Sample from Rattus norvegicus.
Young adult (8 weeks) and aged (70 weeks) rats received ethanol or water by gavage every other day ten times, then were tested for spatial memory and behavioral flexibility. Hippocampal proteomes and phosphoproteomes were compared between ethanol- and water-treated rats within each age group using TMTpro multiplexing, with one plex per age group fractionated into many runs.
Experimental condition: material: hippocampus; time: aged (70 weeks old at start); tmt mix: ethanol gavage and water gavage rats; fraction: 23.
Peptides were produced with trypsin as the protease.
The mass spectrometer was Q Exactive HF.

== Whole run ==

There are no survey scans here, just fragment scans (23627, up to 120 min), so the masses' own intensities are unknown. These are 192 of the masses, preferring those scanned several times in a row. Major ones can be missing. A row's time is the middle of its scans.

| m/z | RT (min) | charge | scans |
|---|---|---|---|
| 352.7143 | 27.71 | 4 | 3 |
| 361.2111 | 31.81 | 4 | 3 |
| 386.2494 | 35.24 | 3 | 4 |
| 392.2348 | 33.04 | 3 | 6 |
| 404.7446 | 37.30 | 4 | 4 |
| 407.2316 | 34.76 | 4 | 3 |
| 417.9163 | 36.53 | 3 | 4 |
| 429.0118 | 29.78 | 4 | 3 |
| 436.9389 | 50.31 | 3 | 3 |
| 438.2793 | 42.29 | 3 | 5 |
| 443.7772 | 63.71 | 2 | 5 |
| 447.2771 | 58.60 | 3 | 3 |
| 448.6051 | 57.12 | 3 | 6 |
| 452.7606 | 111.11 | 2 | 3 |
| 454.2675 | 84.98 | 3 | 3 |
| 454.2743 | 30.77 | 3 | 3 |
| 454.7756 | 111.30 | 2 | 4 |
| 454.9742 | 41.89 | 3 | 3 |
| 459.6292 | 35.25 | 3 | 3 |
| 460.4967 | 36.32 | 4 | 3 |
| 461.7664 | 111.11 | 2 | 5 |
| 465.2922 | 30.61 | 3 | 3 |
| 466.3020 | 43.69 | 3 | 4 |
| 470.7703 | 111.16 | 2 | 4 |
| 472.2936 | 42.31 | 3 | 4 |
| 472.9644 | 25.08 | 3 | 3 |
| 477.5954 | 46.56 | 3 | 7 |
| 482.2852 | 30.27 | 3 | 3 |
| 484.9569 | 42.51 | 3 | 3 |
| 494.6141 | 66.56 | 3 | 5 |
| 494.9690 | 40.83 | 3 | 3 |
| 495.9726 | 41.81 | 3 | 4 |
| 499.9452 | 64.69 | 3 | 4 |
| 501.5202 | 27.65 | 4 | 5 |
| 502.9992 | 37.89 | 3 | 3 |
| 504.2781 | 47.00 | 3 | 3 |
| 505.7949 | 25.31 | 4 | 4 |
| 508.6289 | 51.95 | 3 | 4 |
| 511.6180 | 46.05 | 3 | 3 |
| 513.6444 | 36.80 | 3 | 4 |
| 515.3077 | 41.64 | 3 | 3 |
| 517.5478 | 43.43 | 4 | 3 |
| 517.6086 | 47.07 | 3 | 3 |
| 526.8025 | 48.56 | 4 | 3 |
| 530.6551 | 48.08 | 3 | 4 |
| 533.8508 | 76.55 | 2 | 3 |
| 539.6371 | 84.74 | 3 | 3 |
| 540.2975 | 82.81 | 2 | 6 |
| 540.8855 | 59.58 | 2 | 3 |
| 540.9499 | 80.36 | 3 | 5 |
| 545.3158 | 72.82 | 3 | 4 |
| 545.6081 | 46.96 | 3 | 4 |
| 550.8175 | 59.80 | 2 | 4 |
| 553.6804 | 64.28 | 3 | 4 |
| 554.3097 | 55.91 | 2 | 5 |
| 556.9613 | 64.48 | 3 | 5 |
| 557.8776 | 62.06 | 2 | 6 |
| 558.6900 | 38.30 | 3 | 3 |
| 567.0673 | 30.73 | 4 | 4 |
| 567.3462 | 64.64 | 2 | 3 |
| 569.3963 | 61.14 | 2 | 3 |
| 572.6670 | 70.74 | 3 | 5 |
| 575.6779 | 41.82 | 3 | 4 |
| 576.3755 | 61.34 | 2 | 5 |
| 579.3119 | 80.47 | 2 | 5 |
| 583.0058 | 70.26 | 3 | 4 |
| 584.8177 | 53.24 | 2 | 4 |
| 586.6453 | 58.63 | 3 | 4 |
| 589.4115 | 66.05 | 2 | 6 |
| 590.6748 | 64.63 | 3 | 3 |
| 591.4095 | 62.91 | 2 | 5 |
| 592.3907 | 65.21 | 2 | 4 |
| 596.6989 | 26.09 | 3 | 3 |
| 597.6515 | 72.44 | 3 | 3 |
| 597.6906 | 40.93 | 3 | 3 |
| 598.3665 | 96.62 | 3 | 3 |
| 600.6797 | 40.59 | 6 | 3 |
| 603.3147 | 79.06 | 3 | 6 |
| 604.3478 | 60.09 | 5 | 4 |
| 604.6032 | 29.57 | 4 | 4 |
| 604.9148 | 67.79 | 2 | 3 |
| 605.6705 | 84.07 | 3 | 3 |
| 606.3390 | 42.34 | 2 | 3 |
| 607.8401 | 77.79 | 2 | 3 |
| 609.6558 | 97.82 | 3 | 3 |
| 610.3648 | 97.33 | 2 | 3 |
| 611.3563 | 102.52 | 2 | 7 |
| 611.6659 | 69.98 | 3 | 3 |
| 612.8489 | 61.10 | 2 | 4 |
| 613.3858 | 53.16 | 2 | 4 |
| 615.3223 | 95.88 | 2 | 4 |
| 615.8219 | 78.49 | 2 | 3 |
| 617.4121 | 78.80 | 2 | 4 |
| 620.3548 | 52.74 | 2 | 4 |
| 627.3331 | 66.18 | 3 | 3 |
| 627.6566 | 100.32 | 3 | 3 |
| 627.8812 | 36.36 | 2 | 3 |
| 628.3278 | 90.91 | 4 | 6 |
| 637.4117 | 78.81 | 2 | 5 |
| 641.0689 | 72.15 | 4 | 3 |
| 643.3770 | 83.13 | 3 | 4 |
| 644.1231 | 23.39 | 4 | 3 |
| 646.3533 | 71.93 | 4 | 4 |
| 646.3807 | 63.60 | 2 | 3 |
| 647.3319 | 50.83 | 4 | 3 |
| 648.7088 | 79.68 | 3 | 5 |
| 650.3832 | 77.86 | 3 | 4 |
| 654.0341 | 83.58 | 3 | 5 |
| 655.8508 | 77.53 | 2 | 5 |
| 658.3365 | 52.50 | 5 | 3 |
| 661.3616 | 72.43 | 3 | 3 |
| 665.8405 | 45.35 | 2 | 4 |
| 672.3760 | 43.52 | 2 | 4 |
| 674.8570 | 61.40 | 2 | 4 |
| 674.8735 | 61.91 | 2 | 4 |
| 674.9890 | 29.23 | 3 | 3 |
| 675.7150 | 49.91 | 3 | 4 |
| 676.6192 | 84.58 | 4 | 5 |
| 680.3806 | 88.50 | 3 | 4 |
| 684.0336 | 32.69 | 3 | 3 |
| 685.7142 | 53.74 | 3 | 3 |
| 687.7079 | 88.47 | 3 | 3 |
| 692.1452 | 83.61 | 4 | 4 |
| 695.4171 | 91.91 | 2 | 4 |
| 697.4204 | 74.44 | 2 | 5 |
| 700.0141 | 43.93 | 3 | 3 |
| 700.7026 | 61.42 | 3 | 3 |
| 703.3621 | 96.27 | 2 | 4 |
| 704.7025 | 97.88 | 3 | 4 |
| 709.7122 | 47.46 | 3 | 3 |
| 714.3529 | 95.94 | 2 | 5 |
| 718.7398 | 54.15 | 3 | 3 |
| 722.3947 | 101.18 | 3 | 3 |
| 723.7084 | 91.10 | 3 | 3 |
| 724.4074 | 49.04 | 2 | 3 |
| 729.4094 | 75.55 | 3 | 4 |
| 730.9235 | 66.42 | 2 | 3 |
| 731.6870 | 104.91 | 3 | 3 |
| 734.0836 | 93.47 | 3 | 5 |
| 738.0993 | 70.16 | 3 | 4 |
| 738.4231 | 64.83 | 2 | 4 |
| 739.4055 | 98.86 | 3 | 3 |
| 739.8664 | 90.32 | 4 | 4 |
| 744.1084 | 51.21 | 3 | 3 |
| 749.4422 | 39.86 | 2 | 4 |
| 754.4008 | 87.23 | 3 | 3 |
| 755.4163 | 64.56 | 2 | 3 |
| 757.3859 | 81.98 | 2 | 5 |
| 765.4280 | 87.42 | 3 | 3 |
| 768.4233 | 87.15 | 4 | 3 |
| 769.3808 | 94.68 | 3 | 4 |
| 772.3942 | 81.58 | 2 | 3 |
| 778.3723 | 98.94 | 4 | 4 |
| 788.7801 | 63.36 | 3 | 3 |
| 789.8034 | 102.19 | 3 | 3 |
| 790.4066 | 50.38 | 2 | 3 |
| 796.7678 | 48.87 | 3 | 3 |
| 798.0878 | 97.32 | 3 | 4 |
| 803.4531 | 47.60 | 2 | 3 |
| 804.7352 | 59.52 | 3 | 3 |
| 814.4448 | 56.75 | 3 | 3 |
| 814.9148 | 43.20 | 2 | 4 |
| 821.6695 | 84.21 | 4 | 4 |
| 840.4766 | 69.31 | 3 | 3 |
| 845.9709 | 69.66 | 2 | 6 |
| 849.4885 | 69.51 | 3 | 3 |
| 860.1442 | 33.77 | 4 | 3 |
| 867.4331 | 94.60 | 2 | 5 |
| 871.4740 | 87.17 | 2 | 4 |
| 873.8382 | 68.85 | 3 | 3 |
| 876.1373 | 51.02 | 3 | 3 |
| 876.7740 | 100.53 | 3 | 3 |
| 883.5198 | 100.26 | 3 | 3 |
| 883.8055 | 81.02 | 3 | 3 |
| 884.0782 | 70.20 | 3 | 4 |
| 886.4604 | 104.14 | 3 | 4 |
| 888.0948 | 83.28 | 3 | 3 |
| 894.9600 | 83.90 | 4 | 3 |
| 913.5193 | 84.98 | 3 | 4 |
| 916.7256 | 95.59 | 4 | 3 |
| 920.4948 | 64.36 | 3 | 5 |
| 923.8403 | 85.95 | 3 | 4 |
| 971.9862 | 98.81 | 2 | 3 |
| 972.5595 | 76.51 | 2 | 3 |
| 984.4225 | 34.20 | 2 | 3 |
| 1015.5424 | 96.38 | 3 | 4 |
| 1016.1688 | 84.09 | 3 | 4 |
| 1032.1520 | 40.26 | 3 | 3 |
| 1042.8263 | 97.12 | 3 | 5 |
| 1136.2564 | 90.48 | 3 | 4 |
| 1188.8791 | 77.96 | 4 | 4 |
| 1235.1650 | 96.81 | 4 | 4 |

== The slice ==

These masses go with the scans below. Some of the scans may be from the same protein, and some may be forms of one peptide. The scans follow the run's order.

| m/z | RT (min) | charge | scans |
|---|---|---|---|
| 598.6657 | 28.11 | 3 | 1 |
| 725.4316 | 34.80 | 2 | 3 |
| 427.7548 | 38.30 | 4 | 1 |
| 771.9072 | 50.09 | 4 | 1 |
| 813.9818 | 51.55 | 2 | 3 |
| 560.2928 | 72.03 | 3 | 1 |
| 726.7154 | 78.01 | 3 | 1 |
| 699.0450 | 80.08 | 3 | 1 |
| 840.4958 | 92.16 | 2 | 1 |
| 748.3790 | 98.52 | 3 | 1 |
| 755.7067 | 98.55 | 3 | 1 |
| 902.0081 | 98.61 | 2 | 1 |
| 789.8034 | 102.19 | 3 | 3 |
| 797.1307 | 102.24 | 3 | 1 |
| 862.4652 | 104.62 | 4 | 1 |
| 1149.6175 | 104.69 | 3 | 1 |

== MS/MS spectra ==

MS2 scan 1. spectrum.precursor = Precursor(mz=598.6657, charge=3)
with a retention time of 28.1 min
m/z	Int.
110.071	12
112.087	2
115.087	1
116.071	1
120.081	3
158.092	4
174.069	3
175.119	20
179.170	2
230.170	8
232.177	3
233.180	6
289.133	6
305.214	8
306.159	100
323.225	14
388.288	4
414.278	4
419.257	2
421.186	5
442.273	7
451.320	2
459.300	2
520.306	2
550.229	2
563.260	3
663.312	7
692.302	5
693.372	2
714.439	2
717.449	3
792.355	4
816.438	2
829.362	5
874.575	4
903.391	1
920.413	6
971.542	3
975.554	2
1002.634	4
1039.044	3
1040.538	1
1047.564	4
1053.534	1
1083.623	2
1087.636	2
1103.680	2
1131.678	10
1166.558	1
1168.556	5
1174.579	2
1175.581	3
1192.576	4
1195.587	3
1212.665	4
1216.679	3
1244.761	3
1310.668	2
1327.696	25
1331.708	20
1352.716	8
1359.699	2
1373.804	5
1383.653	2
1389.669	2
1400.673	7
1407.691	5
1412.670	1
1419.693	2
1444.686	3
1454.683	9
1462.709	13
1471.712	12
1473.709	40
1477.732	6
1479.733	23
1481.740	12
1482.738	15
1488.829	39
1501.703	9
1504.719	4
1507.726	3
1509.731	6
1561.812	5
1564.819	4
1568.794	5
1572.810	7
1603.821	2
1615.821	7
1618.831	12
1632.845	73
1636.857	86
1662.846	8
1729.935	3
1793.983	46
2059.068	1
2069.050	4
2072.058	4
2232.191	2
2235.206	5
Fragment matches: 110.07 is immonium H | 112.09 is immonium R-17 | 158.09 is y1-17 | 175.12 is y1 | 289.13 is y2-17 | 305.21 is intact tag | 306.16 is y2 | 414.28 is a1 | 421.19 is y3 | 442.27 is b1 | 550.23 is y4 | 663.31 is y5 | 792.36 is y6 | 874.58 is b2 | 903.39 is y7-17 | 920.41 is y7 | 1002.63 is b3 | 1103.68 is a4 | 1131.68 is b4 | 1244.76 is b5 | 1352.72 is y8 | 1373.80 is b6 | 1488.83 is b7 | 1793.98 is precursor
Assignment: [+304.2071]-HK[+304.2071]QELEDMR
Chance of being right: 0.99
Protein: Coiled-coil domain-containing protein 91 (Ccdc91, Q6AY97)

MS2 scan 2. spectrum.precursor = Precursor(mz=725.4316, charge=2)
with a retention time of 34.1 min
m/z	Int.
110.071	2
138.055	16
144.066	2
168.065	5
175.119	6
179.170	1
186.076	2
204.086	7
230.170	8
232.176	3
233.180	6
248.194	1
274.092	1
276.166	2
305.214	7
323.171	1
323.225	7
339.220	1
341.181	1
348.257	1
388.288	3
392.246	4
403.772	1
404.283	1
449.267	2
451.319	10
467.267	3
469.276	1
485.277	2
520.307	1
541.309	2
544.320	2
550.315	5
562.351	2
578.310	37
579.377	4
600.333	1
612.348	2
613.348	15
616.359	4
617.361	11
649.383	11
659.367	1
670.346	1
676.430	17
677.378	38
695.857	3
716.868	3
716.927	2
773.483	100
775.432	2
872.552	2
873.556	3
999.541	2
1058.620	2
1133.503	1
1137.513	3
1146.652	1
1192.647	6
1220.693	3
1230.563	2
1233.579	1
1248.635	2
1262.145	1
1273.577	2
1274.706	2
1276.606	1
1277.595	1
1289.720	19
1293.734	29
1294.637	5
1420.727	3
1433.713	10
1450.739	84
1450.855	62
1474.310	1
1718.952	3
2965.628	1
Fragment matches: 305.21 is intact tag | 323.17 is int(PPQ) | 392.25 is b1 | 449.27 is b2 | 451.32 is y1 | 550.32 is a3 | 562.35 is y2-17 | 578.31 is b3 | 579.38 is y2 | 649.38 is a4 | 659.37 is b4-18 | 676.43 is y3 | 677.38 is b4 | 773.48 is y4 | 872.55 is y5 | 999.54 is b7 | 1058.62 is y7
Assignment: [+304.2071]-SGEVPPQK[+304.2071]
Chance of being right: 0.99
Protein: Protein lin-7 homolog C (Lin7c, Q792I0)

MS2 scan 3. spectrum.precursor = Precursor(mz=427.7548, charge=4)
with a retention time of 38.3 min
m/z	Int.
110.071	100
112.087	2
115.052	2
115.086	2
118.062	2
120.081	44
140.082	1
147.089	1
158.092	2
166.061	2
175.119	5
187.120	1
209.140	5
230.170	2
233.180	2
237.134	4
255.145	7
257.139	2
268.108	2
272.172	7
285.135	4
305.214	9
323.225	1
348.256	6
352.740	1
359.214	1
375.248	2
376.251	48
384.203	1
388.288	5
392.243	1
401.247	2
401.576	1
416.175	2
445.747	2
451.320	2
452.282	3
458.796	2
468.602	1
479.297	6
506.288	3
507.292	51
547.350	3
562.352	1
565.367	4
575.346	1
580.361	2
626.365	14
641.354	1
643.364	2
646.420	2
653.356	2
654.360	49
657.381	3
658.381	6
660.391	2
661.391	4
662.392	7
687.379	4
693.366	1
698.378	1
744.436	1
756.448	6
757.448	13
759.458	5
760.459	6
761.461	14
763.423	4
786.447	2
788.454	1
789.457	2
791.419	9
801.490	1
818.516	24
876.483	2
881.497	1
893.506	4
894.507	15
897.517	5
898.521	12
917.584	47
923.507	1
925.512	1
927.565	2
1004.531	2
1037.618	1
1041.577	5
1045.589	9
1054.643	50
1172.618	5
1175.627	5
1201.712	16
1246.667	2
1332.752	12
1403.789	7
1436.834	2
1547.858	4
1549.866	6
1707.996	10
Fragment matches: 110.07 is immonium H | 112.09 is immonium R-17 | 120.08 is immonium F | 158.09 is y1-17 | 175.12 is y1 | 209.14 is int(HV-28) | 237.13 is int(HV) | 255.15 is y2-17 | 257.14 is int(FH-28) | 272.17 is y2 | 285.14 is int(FH) | 305.21 is intact tag | 348.26 is a1 | 352.74 is y3^2+ | 376.25 is b1 | 384.20 is int(FHV) | 401.25 is y7^3+ | 416.18 is int(MFH) | 445.75 is b5^2+ | 479.30 is a2 | 507.29 is b2 | 547.35 is int(NK[+304.2071]) | 626.37 is a3 | 646.42 is int(VNK[+304.2071]) | 654.36 is b3 | 763.42 is a4 | 791.42 is b4 | 801.49 is y4-17 | 818.52 is y4 | 917.58 is y5 | 1004.53 is b6 | 1037.62 is y6-17 | 1054.64 is y6 | 1201.71 is y7 | 1332.75 is y8 | 1436.83 is b7 | 1708.00 is precursor
Assignment: [+304.2071]-AMFHVNK[+304.2071]PR
Chance of being right: 0.99
Protein: Fetuin-B (Fetub, Q9QX79)

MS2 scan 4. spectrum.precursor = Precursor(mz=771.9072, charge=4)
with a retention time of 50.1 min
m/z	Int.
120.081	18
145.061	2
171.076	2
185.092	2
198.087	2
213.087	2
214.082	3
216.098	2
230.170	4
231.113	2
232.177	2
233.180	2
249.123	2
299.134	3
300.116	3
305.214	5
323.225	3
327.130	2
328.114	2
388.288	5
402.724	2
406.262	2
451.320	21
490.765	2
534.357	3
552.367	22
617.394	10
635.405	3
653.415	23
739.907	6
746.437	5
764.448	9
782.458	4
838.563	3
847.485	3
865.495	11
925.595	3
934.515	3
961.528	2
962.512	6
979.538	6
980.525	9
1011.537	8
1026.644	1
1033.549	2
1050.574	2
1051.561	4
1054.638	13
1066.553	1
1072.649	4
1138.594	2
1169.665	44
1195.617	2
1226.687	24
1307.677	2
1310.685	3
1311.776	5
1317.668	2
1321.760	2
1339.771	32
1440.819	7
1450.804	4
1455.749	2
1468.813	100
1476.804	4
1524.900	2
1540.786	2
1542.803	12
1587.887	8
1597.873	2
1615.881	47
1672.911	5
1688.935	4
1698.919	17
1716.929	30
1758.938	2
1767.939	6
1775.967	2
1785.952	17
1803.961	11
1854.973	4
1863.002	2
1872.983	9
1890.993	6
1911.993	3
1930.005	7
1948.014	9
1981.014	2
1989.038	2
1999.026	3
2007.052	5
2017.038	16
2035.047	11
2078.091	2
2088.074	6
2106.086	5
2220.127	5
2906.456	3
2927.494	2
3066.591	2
Fragment matches: 120.08 is immonium F | 198.09 is int(GSA-18) | 216.10 is int(GSA) | 305.21 is intact tag | 406.26 is b1 | 451.32 is y1 | 490.77 is y6-17^2+ | 534.36 is y2-18 | 552.37 is y2 | 635.41 is y3-18 | 653.42 is y3 | 764.45 is y4-18 | 782.46 is y4 | 838.56 is b2 | 865.50 is y5-18 | 925.60 is b3 | 979.54 is y6-18 | 980.53 is y6-17 | 1026.64 is a4 | 1050.57 is y7-18 | 1051.56 is y7-17 | 1054.64 is b4 | 1138.59 is y8-17 | 1195.62 is y9-17 | 1321.76 is b7 | 1450.80 is b8 | 1542.80 is precursor^2+ | 1597.87 is b9 | 1698.92 is b10 | 1767.94 is b11-18 | 1785.95 is b11 | 1854.97 is b12-18 | 1872.98 is b12 | 1911.99 is b13-18 | 1930.01 is b13 | 1989.04 is a14 | 1999.03 is b14-18 | 2017.04 is b14 | 2088.07 is b15
Assignment: [+304.2071]-TK[+304.2071]SEN[-17.0265]GLEFTSSGSANTETTK[+304.2071]
Chance of being right: 0.70
Protein: Non-selective voltage-gated ion channel VDAC1 (Vdac1, Q9Z2L0), if the peptide is right

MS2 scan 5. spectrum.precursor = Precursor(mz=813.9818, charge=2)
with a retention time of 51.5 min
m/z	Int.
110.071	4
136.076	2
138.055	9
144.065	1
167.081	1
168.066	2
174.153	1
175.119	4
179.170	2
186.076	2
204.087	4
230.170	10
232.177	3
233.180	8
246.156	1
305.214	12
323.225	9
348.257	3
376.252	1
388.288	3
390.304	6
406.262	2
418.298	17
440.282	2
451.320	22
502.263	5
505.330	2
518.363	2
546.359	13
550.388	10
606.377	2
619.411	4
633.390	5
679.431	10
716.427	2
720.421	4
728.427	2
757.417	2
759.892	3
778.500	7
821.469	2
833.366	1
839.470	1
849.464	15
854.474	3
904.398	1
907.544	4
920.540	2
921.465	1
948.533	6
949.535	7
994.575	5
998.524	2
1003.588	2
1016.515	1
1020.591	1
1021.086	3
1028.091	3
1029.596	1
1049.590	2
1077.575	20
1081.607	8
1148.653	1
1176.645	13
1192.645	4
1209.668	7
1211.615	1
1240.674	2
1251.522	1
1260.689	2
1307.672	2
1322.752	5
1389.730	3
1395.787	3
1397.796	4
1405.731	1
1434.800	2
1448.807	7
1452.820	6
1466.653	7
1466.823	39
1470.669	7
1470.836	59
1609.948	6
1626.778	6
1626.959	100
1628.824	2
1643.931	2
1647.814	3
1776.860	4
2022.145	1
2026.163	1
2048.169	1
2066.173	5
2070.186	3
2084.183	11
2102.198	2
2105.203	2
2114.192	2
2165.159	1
Fragment matches: 305.21 is intact tag | 390.30 is a1 | 418.30 is b1 | 451.32 is y1 | 518.36 is a2 | 546.36 is b2 | 550.39 is y2 | 633.39 is b3 | 679.43 is y3 | 720.42 is b4 | 778.50 is y4 | 821.47 is a5 | 849.46 is b5 | 907.54 is y5 | 920.54 is a6 | 948.53 is b6 | 949.54 is b6 isotope | 994.58 is y6 | 1077.58 is b7 | 1081.61 is y7 | 1148.65 is a8 | 1176.65 is b8 | 1192.65 is y8-17 | 1209.67 is y8 | 1626.96 is precursor
Assignment: [+304.2071]-LQSSEVEVK[+304.2071]
Chance of being right: 0.99
Protein: Ribosome-binding protein 1 (Rrbp1, F1M853)

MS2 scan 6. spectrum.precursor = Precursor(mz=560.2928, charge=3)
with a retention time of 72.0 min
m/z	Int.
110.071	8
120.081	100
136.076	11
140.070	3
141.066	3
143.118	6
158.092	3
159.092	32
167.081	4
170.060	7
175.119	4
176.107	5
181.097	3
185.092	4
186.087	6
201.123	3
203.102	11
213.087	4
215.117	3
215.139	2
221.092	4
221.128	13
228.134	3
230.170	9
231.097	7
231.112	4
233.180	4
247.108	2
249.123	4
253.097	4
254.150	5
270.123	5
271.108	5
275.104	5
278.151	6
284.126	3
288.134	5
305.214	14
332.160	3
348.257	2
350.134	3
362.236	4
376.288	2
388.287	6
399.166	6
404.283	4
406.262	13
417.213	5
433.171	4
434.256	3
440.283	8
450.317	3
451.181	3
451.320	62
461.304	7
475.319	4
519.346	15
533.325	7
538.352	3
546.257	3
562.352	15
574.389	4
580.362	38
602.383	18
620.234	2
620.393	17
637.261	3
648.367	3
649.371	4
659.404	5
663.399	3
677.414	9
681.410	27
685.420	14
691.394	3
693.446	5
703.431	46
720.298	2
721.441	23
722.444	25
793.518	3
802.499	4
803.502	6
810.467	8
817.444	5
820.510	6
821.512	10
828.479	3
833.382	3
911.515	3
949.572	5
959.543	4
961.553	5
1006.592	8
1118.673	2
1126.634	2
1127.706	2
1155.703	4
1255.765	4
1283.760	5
Fragment matches: 120.08 is immonium F | 136.08 is immonium Y | 159.09 is immonium W | 270.12 is b2-18 | 288.13 is b2 | 305.21 is intact tag | 350.13 is int(EYG) | 399.17 is b3-18 | 451.18 is int(TEYG) | 451.32 is y1 | 562.35 is y2-18 | 580.36 is y2 | 637.26 is b5 | 663.40 is y3-18 | 681.41 is y3 | 810.47 is y4-18 | 828.48 is y4 | 833.38 is b7-18 | 911.52 is y5-18
Assignment: WTEYGLTFTEK[+304.2071]
Chance of being right: 0.99
Protein: Non-selective voltage-gated ion channel VDAC1 (Vdac1, Q9Z2L0)

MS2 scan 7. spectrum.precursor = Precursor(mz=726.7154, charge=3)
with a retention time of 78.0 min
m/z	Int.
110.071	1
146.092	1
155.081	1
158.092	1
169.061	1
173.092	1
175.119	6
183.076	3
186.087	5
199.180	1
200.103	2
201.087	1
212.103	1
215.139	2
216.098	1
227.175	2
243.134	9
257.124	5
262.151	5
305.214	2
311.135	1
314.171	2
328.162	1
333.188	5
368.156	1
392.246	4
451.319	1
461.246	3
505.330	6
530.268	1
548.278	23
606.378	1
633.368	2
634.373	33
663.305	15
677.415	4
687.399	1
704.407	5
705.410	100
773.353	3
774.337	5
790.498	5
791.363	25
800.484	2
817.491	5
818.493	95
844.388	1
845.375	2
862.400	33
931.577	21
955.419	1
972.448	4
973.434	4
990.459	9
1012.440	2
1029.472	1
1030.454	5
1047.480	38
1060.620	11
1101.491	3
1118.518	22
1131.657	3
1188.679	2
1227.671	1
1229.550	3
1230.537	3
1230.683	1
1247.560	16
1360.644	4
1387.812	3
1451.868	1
Fragment matches: 158.09 is y1-17 | 173.09 is int(EA-28) | 175.12 is y1 | 183.08 is int(EA-18) | 186.09 is int(GQ) | 199.18 is int(LL-28) | 200.10 is int(QA) | 201.09 is int(EA) | 215.14 is int(IE-28) | 216.10 is int(SQ) | 227.18 is int(LL) | 243.13 is int(IE) | 257.12 is int(AGQ) | 262.15 is y2 | 305.21 is intact tag | 314.17 is int(IEA) | 328.16 is int(QAQ) | 333.19 is y3 | 392.25 is b1 | 461.25 is y4 | 505.33 is b2 | 530.27 is y5-18 | 548.28 is y5 | 606.38 is a3 | 634.37 is b3 | 663.31 is y6 | 677.42 is a4 | 687.40 is b4-18 | 705.41 is b4 | 773.35 is y7-18 | 774.34 is y7-17 | 790.50 is a5 | 791.36 is y7 | 800.48 is b5-18 | 818.49 is b5 | 844.39 is y8-18 | 845.38 is y8-17 | 862.40 is y8 | 931.58 is b6 | 972.45 is y9-18 | 973.43 is y9-17 | 990.46 is y9 | 1029.47 is y10-18 | 1030.45 is y10-17 | 1047.48 is y10 | 1060.62 is b7 | 1101.49 is y11-17 | 1118.52 is y11 | 1131.66 is b8 | 1188.68 is b9 | 1229.55 is y12-18 | 1230.54 is y12-17 | 1247.56 is y12 | 1360.64 is y13
Assignment: [+304.2071]-SIEALLEAGQAQDSQASR
Chance of being right: 0.99
Protein: Ribosome-binding protein 1 (Rrbp1, F1M853)

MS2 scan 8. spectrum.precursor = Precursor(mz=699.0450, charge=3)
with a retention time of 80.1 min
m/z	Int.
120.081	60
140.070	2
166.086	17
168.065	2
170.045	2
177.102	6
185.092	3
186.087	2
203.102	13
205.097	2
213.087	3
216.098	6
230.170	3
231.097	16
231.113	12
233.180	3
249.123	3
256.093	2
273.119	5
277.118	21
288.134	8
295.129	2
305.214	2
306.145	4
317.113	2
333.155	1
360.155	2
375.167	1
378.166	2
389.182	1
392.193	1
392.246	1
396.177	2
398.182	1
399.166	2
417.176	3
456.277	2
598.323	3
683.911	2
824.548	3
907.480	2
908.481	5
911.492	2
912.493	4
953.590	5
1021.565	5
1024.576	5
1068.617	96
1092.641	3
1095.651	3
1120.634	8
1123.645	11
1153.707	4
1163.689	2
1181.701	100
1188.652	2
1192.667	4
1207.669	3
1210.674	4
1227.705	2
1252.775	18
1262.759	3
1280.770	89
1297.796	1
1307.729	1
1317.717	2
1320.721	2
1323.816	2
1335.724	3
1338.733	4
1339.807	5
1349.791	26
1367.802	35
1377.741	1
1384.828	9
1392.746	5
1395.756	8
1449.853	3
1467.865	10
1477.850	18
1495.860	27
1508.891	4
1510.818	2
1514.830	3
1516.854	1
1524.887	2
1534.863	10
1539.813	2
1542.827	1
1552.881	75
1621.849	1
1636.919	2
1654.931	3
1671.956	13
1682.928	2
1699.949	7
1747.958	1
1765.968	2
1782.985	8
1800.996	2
Fragment matches: 120.08 is immonium F | 166.09 is y1 | 177.10 is int(GF-28) | 186.09 is int(QG) | 203.10 is int(TE-28) | 205.10 is int(GF) | 213.09 is int(TE-18) | 216.10 is int(SQ) | 231.10 is int(TE) | 231.11 is int(FT-18) | 249.12 is int(FT) | 273.12 is int(SQG) | 277.12 is y2-18 | 288.13 is int(GFT-18) | 295.13 is y2 | 305.21 is intact tag | 306.15 is int(GFT) | 333.16 is int(QGF) | 378.17 is y3-18 | 392.25 is b1 | 396.18 is y3 | 824.55 is b2 | 953.59 is b3 | 1068.62 is b4 | 1153.71 is a5 | 1163.69 is b5-18 | 1181.70 is b5 | 1252.78 is a6 | 1262.76 is b6-18 | 1280.77 is b6 | 1339.81 is a7 | 1349.79 is b7-18 | 1367.80 is b7 | 1467.87 is a8 | 1477.85 is b8-18 | 1495.86 is b8 | 1524.89 is a9 | 1534.86 is b9-18 | 1552.88 is b9 | 1671.96 is a10 | 1682.93 is b10-17 | 1699.95 is b10 | 1782.99 is b11-18 | 1801.00 is b11
Assignment: [+304.2071]-SK[+304.2071]EDLVSQGFTEF
Chance of being right: 0.99
Protein: Ubiquitin thioesterase OTUB1 (Otub1, B2RYG6)

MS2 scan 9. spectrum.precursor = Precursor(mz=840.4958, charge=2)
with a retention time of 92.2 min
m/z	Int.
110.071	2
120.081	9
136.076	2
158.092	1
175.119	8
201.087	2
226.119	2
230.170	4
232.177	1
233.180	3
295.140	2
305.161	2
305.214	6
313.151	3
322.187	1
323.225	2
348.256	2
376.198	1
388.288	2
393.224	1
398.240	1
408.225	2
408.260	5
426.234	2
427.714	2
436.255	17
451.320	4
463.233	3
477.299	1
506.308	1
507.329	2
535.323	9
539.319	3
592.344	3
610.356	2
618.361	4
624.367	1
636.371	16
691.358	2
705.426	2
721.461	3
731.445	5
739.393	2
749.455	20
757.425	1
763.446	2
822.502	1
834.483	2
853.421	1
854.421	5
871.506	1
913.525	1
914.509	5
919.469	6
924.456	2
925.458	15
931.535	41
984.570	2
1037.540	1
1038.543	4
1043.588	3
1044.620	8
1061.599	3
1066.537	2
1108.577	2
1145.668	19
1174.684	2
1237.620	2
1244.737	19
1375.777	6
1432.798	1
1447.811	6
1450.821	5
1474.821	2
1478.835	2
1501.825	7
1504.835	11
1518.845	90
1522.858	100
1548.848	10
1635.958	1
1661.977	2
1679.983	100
Fragment matches: 120.08 is immonium F | 158.09 is y1-17 | 175.12 is y1 | 226.12 is int(PAG) | 305.16 is y2-17 | 305.21 is intact tag | 313.15 is int(PAGS) | 322.19 is y2 | 376.20 is y3-17 | 393.22 is y3 | 408.26 is a1 | 426.23 is int(PAGSI) | 436.26 is b1 | 506.31 is y4 | 507.33 is a2 | 535.32 is b2 | 539.32 is int(PAGSIL) | 618.36 is b3-18 | 636.37 is b3 | 721.46 is a4 | 731.45 is b4-18 | 749.46 is b4 | 763.45 is y7 | 834.48 is y8 | 913.53 is y9-18 | 914.51 is y9-17 | 931.54 is y9 | 1043.59 is b8-18 | 1044.62 is y10 | 1061.60 is b8 | 1145.67 is y11 | 1174.68 is b9 | 1244.74 is y12 | 1679.98 is precursor
Assignment: [+304.2071]-MVTIPAGSILAFR
Chance of being right: 0.99
Protein: Gasdermin domain containing 1 (Predicted), isoform CRA_a (Gsdmd, A6HS22)

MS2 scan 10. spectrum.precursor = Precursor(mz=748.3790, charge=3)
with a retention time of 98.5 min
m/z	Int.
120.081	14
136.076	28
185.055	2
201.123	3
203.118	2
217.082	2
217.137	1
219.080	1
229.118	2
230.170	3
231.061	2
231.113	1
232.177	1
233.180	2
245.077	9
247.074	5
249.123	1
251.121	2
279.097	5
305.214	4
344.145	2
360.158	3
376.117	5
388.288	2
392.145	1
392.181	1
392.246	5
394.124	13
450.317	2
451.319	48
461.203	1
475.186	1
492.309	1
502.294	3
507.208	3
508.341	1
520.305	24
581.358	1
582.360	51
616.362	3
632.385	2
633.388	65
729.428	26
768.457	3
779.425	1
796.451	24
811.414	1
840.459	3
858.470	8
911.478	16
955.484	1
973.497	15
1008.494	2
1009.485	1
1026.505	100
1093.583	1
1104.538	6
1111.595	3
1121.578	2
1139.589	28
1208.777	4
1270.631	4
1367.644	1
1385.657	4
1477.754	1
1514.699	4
Fragment matches: 120.08 is immonium F | 136.08 is immonium Y | 201.12 is int(DL-28) | 217.08 is int(DE-28) | 219.08 is int(MD-28) | 229.12 is int(DL) | 231.06 is int(DD) | 245.08 is int(DE) | 247.07 is int(MD) | 279.10 is int(YD) | 305.21 is intact tag | 344.15 is int(DDL) | 360.16 is int(DLM) | 376.12 is int(MDE) | 392.15 is int(DEF) | 392.18 is int(LYD) | 392.25 is b1 | 394.12 is int(YDD) | 451.32 is y1 | 475.19 is int(DDLM) | 492.31 is a2 | 502.29 is b2-18 | 507.21 is int(LYDD) | 520.31 is b2 | 582.36 is y2 | 616.36 is b3-17 | 633.39 is b3 | 729.43 is y3 | 768.46 is a4 | 779.43 is b4-17 | 796.45 is b4 | 840.46 is y4-18 | 858.47 is y4 | 911.48 is b5 | 955.48 is y5-18 | 973.50 is y5 | 1008.49 is b6-18 | 1009.49 is b6-17 | 1026.51 is b6 | 1104.54 is y6 | 1111.60 is a7 | 1121.58 is b7-18 | 1139.59 is b7 | 1270.63 is b8 | 1367.64 is b9-18 | 1385.66 is b9 | 1514.70 is b10
Assignment: [+304.2071]-SQLYDDLMDEFMK[+304.2071]
Chance of being right: 0.99
Protein: Malic enzyme (Me2, A0A0G2K502)

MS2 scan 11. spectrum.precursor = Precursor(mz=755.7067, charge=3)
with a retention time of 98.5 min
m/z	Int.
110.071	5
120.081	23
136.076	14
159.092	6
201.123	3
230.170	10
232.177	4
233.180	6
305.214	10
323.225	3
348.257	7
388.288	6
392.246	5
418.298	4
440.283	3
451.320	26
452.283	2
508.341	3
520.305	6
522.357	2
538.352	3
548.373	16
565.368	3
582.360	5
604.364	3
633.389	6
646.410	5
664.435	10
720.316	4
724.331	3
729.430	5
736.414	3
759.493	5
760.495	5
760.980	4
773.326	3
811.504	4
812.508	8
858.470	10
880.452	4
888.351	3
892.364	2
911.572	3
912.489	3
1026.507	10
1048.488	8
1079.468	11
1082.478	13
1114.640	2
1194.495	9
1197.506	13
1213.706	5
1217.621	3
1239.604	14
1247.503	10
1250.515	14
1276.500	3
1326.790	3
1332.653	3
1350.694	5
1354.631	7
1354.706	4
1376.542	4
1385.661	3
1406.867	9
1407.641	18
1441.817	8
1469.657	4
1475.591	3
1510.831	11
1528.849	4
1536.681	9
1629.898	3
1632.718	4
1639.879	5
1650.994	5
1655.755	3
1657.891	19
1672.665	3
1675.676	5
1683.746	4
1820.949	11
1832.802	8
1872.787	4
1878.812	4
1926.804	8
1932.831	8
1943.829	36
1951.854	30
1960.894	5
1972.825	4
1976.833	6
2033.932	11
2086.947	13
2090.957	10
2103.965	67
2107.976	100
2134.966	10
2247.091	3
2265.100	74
Against scan 10, this peptide measures about 21.98 Da heavier. Recurring here: that scan's b1, b2, b3, y1, y2, y3 and y4. Moved by the same mass: that scan's b6 to 1048.49, b9 to 1407.64, b10 to 1536.68.
Fragment matches: 120.08 is immonium F | 136.08 is immonium Y | 305.21 is intact tag | 392.25 is b1 | 451.32 is y1 | 520.31 is b2 | 582.36 is y2 | 633.39 is b3 | 729.43 is y3 | 858.47 is y4 | 1048.49 is b6 | 1217.62 is y7 | 1354.63 is y8 | 1407.64 is b9 | 1469.66 is y9 | 1536.68 is b10 | 1632.72 is y10 | 1655.76 is a11 | 1683.75 is b11 | 2265.10 is precursor
Assignment: [+304.2071]-SQLYDDLMDEFMK[+304.2071] with a sodium ion in place of a proton (+21.982 Da); the site is not settled
Chance of being right: 0.90
Protein: Malic enzyme (Me2, A0A0G2K502)

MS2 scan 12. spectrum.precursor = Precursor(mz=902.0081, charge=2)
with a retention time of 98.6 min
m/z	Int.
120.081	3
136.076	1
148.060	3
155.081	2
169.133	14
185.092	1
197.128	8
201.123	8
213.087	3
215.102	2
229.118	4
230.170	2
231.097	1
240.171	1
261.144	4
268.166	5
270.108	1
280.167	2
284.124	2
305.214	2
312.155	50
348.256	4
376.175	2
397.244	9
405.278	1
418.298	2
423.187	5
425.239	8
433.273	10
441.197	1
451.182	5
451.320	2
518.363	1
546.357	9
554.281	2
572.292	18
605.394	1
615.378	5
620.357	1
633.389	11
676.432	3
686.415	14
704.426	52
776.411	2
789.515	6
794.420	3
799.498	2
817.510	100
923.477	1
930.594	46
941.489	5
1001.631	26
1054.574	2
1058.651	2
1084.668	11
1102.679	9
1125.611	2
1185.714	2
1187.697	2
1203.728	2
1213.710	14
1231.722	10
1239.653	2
Fragment matches: 148.06 is y1 | 169.13 is int(PV-28) | 197.13 is int(PV) | 201.12 is int(LS) | 213.09 is int(TE-18) | 215.10 is int(VD) | 229.12 is int(DI) | 231.10 is int(TE) | 261.14 is y2 | 305.21 is intact tag | 312.16 is int(PVD) | 376.18 is y3 | 405.28 is a1 | 425.24 is int(PVDI) | 433.27 is b1 | 441.20 is int(EPVD) | 518.36 is a2 | 546.36 is b2 | 554.28 is y5-18 | 572.29 is y5 | 605.39 is a3 | 615.38 is b3-18 | 633.39 is b3 | 676.43 is a4 | 686.42 is b4-18 | 704.43 is b4 | 789.52 is a5 | 799.50 is b5-18 | 817.51 is b5 | 930.59 is b6 | 1001.63 is b7 | 1084.67 is b8-18 | 1102.68 is b8 | 1203.73 is a9 | 1213.71 is b9-18 | 1231.72 is b9 | 1239.65 is y12-18
Assignment: [+304.2071]-QLSALIATEPVDIE
Chance of being right: 0.99
Protein: Coiled-coil domain-containing protein 91 (Ccdc91, Q6AY97)

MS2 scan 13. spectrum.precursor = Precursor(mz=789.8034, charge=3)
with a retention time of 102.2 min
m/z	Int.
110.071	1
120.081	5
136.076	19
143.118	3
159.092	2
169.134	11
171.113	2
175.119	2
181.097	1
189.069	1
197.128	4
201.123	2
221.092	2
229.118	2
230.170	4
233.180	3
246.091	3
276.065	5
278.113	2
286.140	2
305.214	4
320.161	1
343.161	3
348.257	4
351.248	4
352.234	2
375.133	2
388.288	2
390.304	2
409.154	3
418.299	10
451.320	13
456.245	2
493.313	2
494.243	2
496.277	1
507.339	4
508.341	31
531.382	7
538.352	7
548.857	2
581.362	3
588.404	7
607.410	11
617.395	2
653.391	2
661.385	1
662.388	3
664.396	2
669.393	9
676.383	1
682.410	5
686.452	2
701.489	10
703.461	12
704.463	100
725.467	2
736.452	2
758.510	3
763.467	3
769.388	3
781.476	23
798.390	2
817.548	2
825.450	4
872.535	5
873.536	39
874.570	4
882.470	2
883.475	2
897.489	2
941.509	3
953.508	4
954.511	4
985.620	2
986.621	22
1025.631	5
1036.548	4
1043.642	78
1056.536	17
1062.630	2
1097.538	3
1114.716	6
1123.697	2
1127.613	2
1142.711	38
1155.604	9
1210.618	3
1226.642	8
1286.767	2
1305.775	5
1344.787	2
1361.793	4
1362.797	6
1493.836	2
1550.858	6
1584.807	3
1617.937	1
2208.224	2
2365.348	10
Fragment matches: 136.08 is immonium Y | 143.12 is int(LG-28) | 169.13 is int(PV-28) | 171.11 is int(LG) | 189.07 is int(GM) | 197.13 is int(PV) | 201.12 is int(DL-28) | 221.09 is int(YG) | 229.12 is int(DL) | 246.09 is int(GMG) | 286.14 is int(LGD) | 305.21 is intact tag | 320.16 is int(GVY) | 343.16 is int(GLGD) | 390.30 is a1 | 409.15 is int(YGMG) | 418.30 is b1 | 451.32 is y1 | 508.34 is y2 | 531.38 is b2 | 588.40 is b3 | 607.41 is y3 | 686.45 is y4-18 | 701.49 is b4 | 704.46 is y4 | 758.51 is b5 | 817.55 is y5 | 825.45 is y14-17^2+ | 873.54 is b6 | 874.57 is y6 | 986.62 is b7 | 1025.63 is b8-18 | 1043.64 is b8 | 1062.63 is y8 | 1114.72 is a9 | 1142.71 is b9 | 1305.78 is b10 | 1344.79 is b11-18 | 1362.80 is b11 | 1493.84 is b12 | 1550.86 is b13
Assignment: [+304.2071]-ILGLGDLGVYGMGIPVGK[+304.2071]
Chance of being right: 0.99
Protein: Malic enzyme (Me2, A0A0G2K502)

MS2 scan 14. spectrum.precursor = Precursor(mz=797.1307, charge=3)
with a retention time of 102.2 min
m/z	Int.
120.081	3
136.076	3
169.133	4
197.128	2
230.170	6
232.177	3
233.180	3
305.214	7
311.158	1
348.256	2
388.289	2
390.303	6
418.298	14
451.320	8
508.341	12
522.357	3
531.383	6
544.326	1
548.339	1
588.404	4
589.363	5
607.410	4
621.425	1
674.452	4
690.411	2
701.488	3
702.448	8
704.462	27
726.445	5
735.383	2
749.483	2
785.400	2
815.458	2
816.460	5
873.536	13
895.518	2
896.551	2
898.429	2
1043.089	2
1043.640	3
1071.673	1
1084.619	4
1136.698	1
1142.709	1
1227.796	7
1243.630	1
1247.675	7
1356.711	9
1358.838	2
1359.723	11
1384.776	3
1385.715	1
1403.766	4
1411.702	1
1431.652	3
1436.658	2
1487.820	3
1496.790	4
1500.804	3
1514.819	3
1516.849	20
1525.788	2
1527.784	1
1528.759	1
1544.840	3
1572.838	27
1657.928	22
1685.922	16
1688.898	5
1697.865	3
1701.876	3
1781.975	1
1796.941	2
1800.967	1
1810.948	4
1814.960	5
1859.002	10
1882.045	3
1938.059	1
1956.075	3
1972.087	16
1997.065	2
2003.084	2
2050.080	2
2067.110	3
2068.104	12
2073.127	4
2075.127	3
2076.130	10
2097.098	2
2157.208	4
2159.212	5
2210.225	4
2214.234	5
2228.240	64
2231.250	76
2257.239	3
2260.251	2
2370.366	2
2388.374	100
Fragment matches: -
Assignment: unassigned

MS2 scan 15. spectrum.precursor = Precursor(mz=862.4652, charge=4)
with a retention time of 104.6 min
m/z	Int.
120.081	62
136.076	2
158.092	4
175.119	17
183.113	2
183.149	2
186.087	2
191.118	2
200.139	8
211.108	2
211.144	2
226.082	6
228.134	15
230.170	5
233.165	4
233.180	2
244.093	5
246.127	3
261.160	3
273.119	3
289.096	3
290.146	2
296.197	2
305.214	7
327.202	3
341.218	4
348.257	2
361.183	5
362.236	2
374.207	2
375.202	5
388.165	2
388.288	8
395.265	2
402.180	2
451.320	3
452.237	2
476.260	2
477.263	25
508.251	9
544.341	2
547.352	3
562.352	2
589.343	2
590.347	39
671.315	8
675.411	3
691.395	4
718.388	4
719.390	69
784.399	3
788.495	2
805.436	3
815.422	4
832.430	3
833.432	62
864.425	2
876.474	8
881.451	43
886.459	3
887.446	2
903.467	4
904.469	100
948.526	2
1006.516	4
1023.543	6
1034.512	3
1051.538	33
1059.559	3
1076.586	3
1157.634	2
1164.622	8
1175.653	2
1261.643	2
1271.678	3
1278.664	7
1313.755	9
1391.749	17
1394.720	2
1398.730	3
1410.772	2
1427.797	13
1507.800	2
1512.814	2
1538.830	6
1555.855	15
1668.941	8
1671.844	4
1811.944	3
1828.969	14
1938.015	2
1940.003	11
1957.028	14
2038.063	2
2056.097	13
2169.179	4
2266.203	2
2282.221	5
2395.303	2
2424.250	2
Fragment matches: 120.08 is immonium F | 136.08 is immonium Y | 158.09 is y1-17 | 175.12 is y1 | 183.15 is int(PL-28) | 186.09 is int(NA) | 200.14 is int(LN-28) | 211.14 is int(PL) | 226.08 is int(EN-18) | 228.13 is int(LN) | 233.17 is int(FL-28) | 244.09 is int(EN) | 261.16 is int(FL) | 273.12 is y2-17 | 289.10 is int(QC[+57.0215]) | 290.15 is y2 | 305.21 is intact tag | 327.20 is int(NLV) | 341.22 is int(LNL) | 361.18 is y3 | 362.24 is b1 | 374.21 is int(PLY) | 375.20 is int(FLN) | 388.17 is int(VQC[+57.0215]) | 402.18 is int(QC[+57.0215]I) | 477.26 is b2 | 508.25 is y4 | 547.35 is int(NK[+304.2071]) | 562.35 is a3 | 590.35 is b3 | 671.32 is y5 | 675.41 is int(QNK[+304.2071]) | 691.40 is a4 | 719.39 is b4 | 784.40 is y6 | 788.50 is int(IQNK[+304.2071]) | 805.44 is a5 | 815.42 is b5-18 | 833.43 is b5 | 864.43 is y7-17 | 876.47 is a6 | 881.45 is y7 | 886.46 is b6-18 | 887.45 is b6-17 | 904.47 is b6 | 1023.54 is a7 | 1034.51 is b7-17 | 1051.54 is b7 | 1076.59 is y15-17^2+ | 1164.62 is b8 | 1261.64 is b9-17 | 1278.66 is b9 | 1313.76 is y8 | 1391.75 is b10 | 1410.77 is y9-17 | 1427.80 is y9 | 1538.83 is y10-17 | 1555.86 is y10 | 1668.94 is y11 | 1811.94 is y12-17 | 1828.97 is y12 | 1940.00 is y13-17 | 1957.03 is y13 | 2056.10 is y14 | 2169.18 is y15 | 2266.20 is y16-17
Assignment: [+304.2071]-GDLENAFLNLVQC[+57.0215]IQNK[+304.2071]PLYFADR
Chance of being right: 0.99
Protein: Annexin A2 (Anxa2, Q07936)

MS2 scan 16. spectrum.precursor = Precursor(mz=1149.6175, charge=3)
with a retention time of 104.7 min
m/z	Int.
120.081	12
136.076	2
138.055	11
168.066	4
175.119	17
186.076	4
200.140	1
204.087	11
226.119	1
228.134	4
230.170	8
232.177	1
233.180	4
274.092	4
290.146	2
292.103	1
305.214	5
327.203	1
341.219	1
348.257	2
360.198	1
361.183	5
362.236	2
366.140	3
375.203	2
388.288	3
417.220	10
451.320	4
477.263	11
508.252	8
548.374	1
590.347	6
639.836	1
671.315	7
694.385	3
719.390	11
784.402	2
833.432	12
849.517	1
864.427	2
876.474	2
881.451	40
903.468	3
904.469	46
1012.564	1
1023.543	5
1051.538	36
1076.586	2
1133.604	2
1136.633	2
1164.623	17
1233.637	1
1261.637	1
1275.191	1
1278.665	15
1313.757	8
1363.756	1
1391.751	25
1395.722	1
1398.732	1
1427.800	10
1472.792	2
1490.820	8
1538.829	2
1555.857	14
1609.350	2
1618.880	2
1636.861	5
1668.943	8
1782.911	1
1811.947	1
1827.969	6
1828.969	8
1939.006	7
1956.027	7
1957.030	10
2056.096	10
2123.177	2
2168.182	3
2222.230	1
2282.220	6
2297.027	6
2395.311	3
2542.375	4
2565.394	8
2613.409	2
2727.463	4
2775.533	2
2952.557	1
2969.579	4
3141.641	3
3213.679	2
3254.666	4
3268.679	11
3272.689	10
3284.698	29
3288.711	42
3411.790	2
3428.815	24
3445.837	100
The same neutral mass as scan 15, at another charge and at about the same time. Recurring here: that scan's y7, y8, y9, y10, y11, y12, y13 and y14.
Fragment matches: 120.08 is immonium F | 136.08 is immonium Y | 175.12 is y1 | 200.14 is int(LN-28) | 228.13 is int(LN) | 290.15 is y2 | 305.21 is intact tag | 327.20 is int(NLV) | 341.22 is int(LNL) | 361.18 is y3 | 362.24 is b1 | 375.20 is int(FLN) | 477.26 is b2 | 508.25 is y4 | 590.35 is b3 | 671.32 is y5 | 719.39 is b4 | 784.40 is y6 | 833.43 is b5 | 864.43 is y7-17 | 876.47 is a6 | 881.45 is y7 | 904.47 is b6 | 1023.54 is a7 | 1051.54 is b7 | 1076.59 is y15-17^2+ | 1133.60 is y16-17^2+ | 1136.63 is a8 | 1164.62 is b8 | 1261.64 is b9-17 | 1275.19 is b17-17^2+ | 1278.67 is b9 | 1313.76 is y8 | 1363.76 is a10 | 1391.75 is b10 | 1427.80 is y9 | 1490.82 is b11 | 1538.83 is y10-17 | 1555.86 is y10 | 1618.88 is b12 | 1636.86 is b23^2+ | 1668.94 is y11 | 1811.95 is y12-17 | 1828.97 is y12 | 1939.01 is y13-18 | 1957.03 is y13 | 2056.10 is y14 | 2952.56 is y22-18
Assignment: [+304.2071]-GDLENAFLNLVQC[+57.0215]IQNK[+304.2071]PLYFADR
Chance of being right: 0.99
Protein: Annexin A2 (Anxa2, Q07936)

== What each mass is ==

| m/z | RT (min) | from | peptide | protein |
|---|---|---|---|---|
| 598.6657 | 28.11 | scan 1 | [+304.2071]-HK[+304.2071]QELEDMR | Ccdc91 |
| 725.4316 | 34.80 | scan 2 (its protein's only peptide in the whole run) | [+304.2071]-SGEVPPQK[+304.2071] | Lin7c (rests on one peptide) |
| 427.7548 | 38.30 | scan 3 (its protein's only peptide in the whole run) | [+304.2071]-AMFHVNK[+304.2071]PR | Fetub (rests on one peptide) |
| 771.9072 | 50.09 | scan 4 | [+304.2071]-TK[+304.2071]SEN[-17.0265]GLEFTSSGSANTETTK[+304.2071] (uncertain) | Vdac1, if the peptide is right |
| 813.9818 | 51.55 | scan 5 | [+304.2071]-LQSSEVEVK[+304.2071] | Rrbp1 |
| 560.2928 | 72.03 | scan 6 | WTEYGLTFTEK[+304.2071] | Vdac1 |
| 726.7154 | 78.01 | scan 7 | [+304.2071]-SIEALLEAGQAQDSQASR | Rrbp1 |
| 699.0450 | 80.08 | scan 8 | [+304.2071]-SK[+304.2071]EDLVSQGFTEF | Otub1 |
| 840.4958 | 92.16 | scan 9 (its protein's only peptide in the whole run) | [+304.2071]-MVTIPAGSILAFR | Gsdmd (rests on one peptide) |
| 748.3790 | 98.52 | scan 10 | [+304.2071]-SQLYDDLMDEFMK[+304.2071] | Me2 |
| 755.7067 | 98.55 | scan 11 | [+304.2071]-SQLYDDLMDEFMK[+304.2071] + a sodium ion in place of a proton (+21.982 Da) (site open) | Me2 |
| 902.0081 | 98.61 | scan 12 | [+304.2071]-QLSALIATEPVDIE | Ccdc91 |
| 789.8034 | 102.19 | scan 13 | [+304.2071]-ILGLGDLGVYGMGIPVGK[+304.2071] | Me2 |
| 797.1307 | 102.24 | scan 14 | unassigned | - |
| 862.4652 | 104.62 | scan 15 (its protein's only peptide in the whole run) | [+304.2071]-GDLENAFLNLVQC[+57.0215]IQNK[+304.2071]PLYFADR | Anxa2 (rests on one peptide) |
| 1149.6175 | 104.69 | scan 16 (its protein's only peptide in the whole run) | [+304.2071]-GDLENAFLNLVQC[+57.0215]IQNK[+304.2071]PLYFADR | Anxa2 (rests on one peptide) |

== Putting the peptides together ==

- Scans 1 and 12: 2 peptides of Coiled-coil domain-containing protein 91 (Ccdc91, Q6AY97). These scans cover residues 196-204 and 429-442 of its 442 residues.
- Scans 5 and 7: 2 peptides of Ribosome-binding protein 1 (Rrbp1, F1M853). These scans cover residues 972-980 and 1009-1026 of its 1453 residues.
- Scans 10, 11 and 13: 2 peptides of Malic enzyme (Me2, A0A0G2K502). These scans cover residues 180-197 and 242-254 of its 598 residues.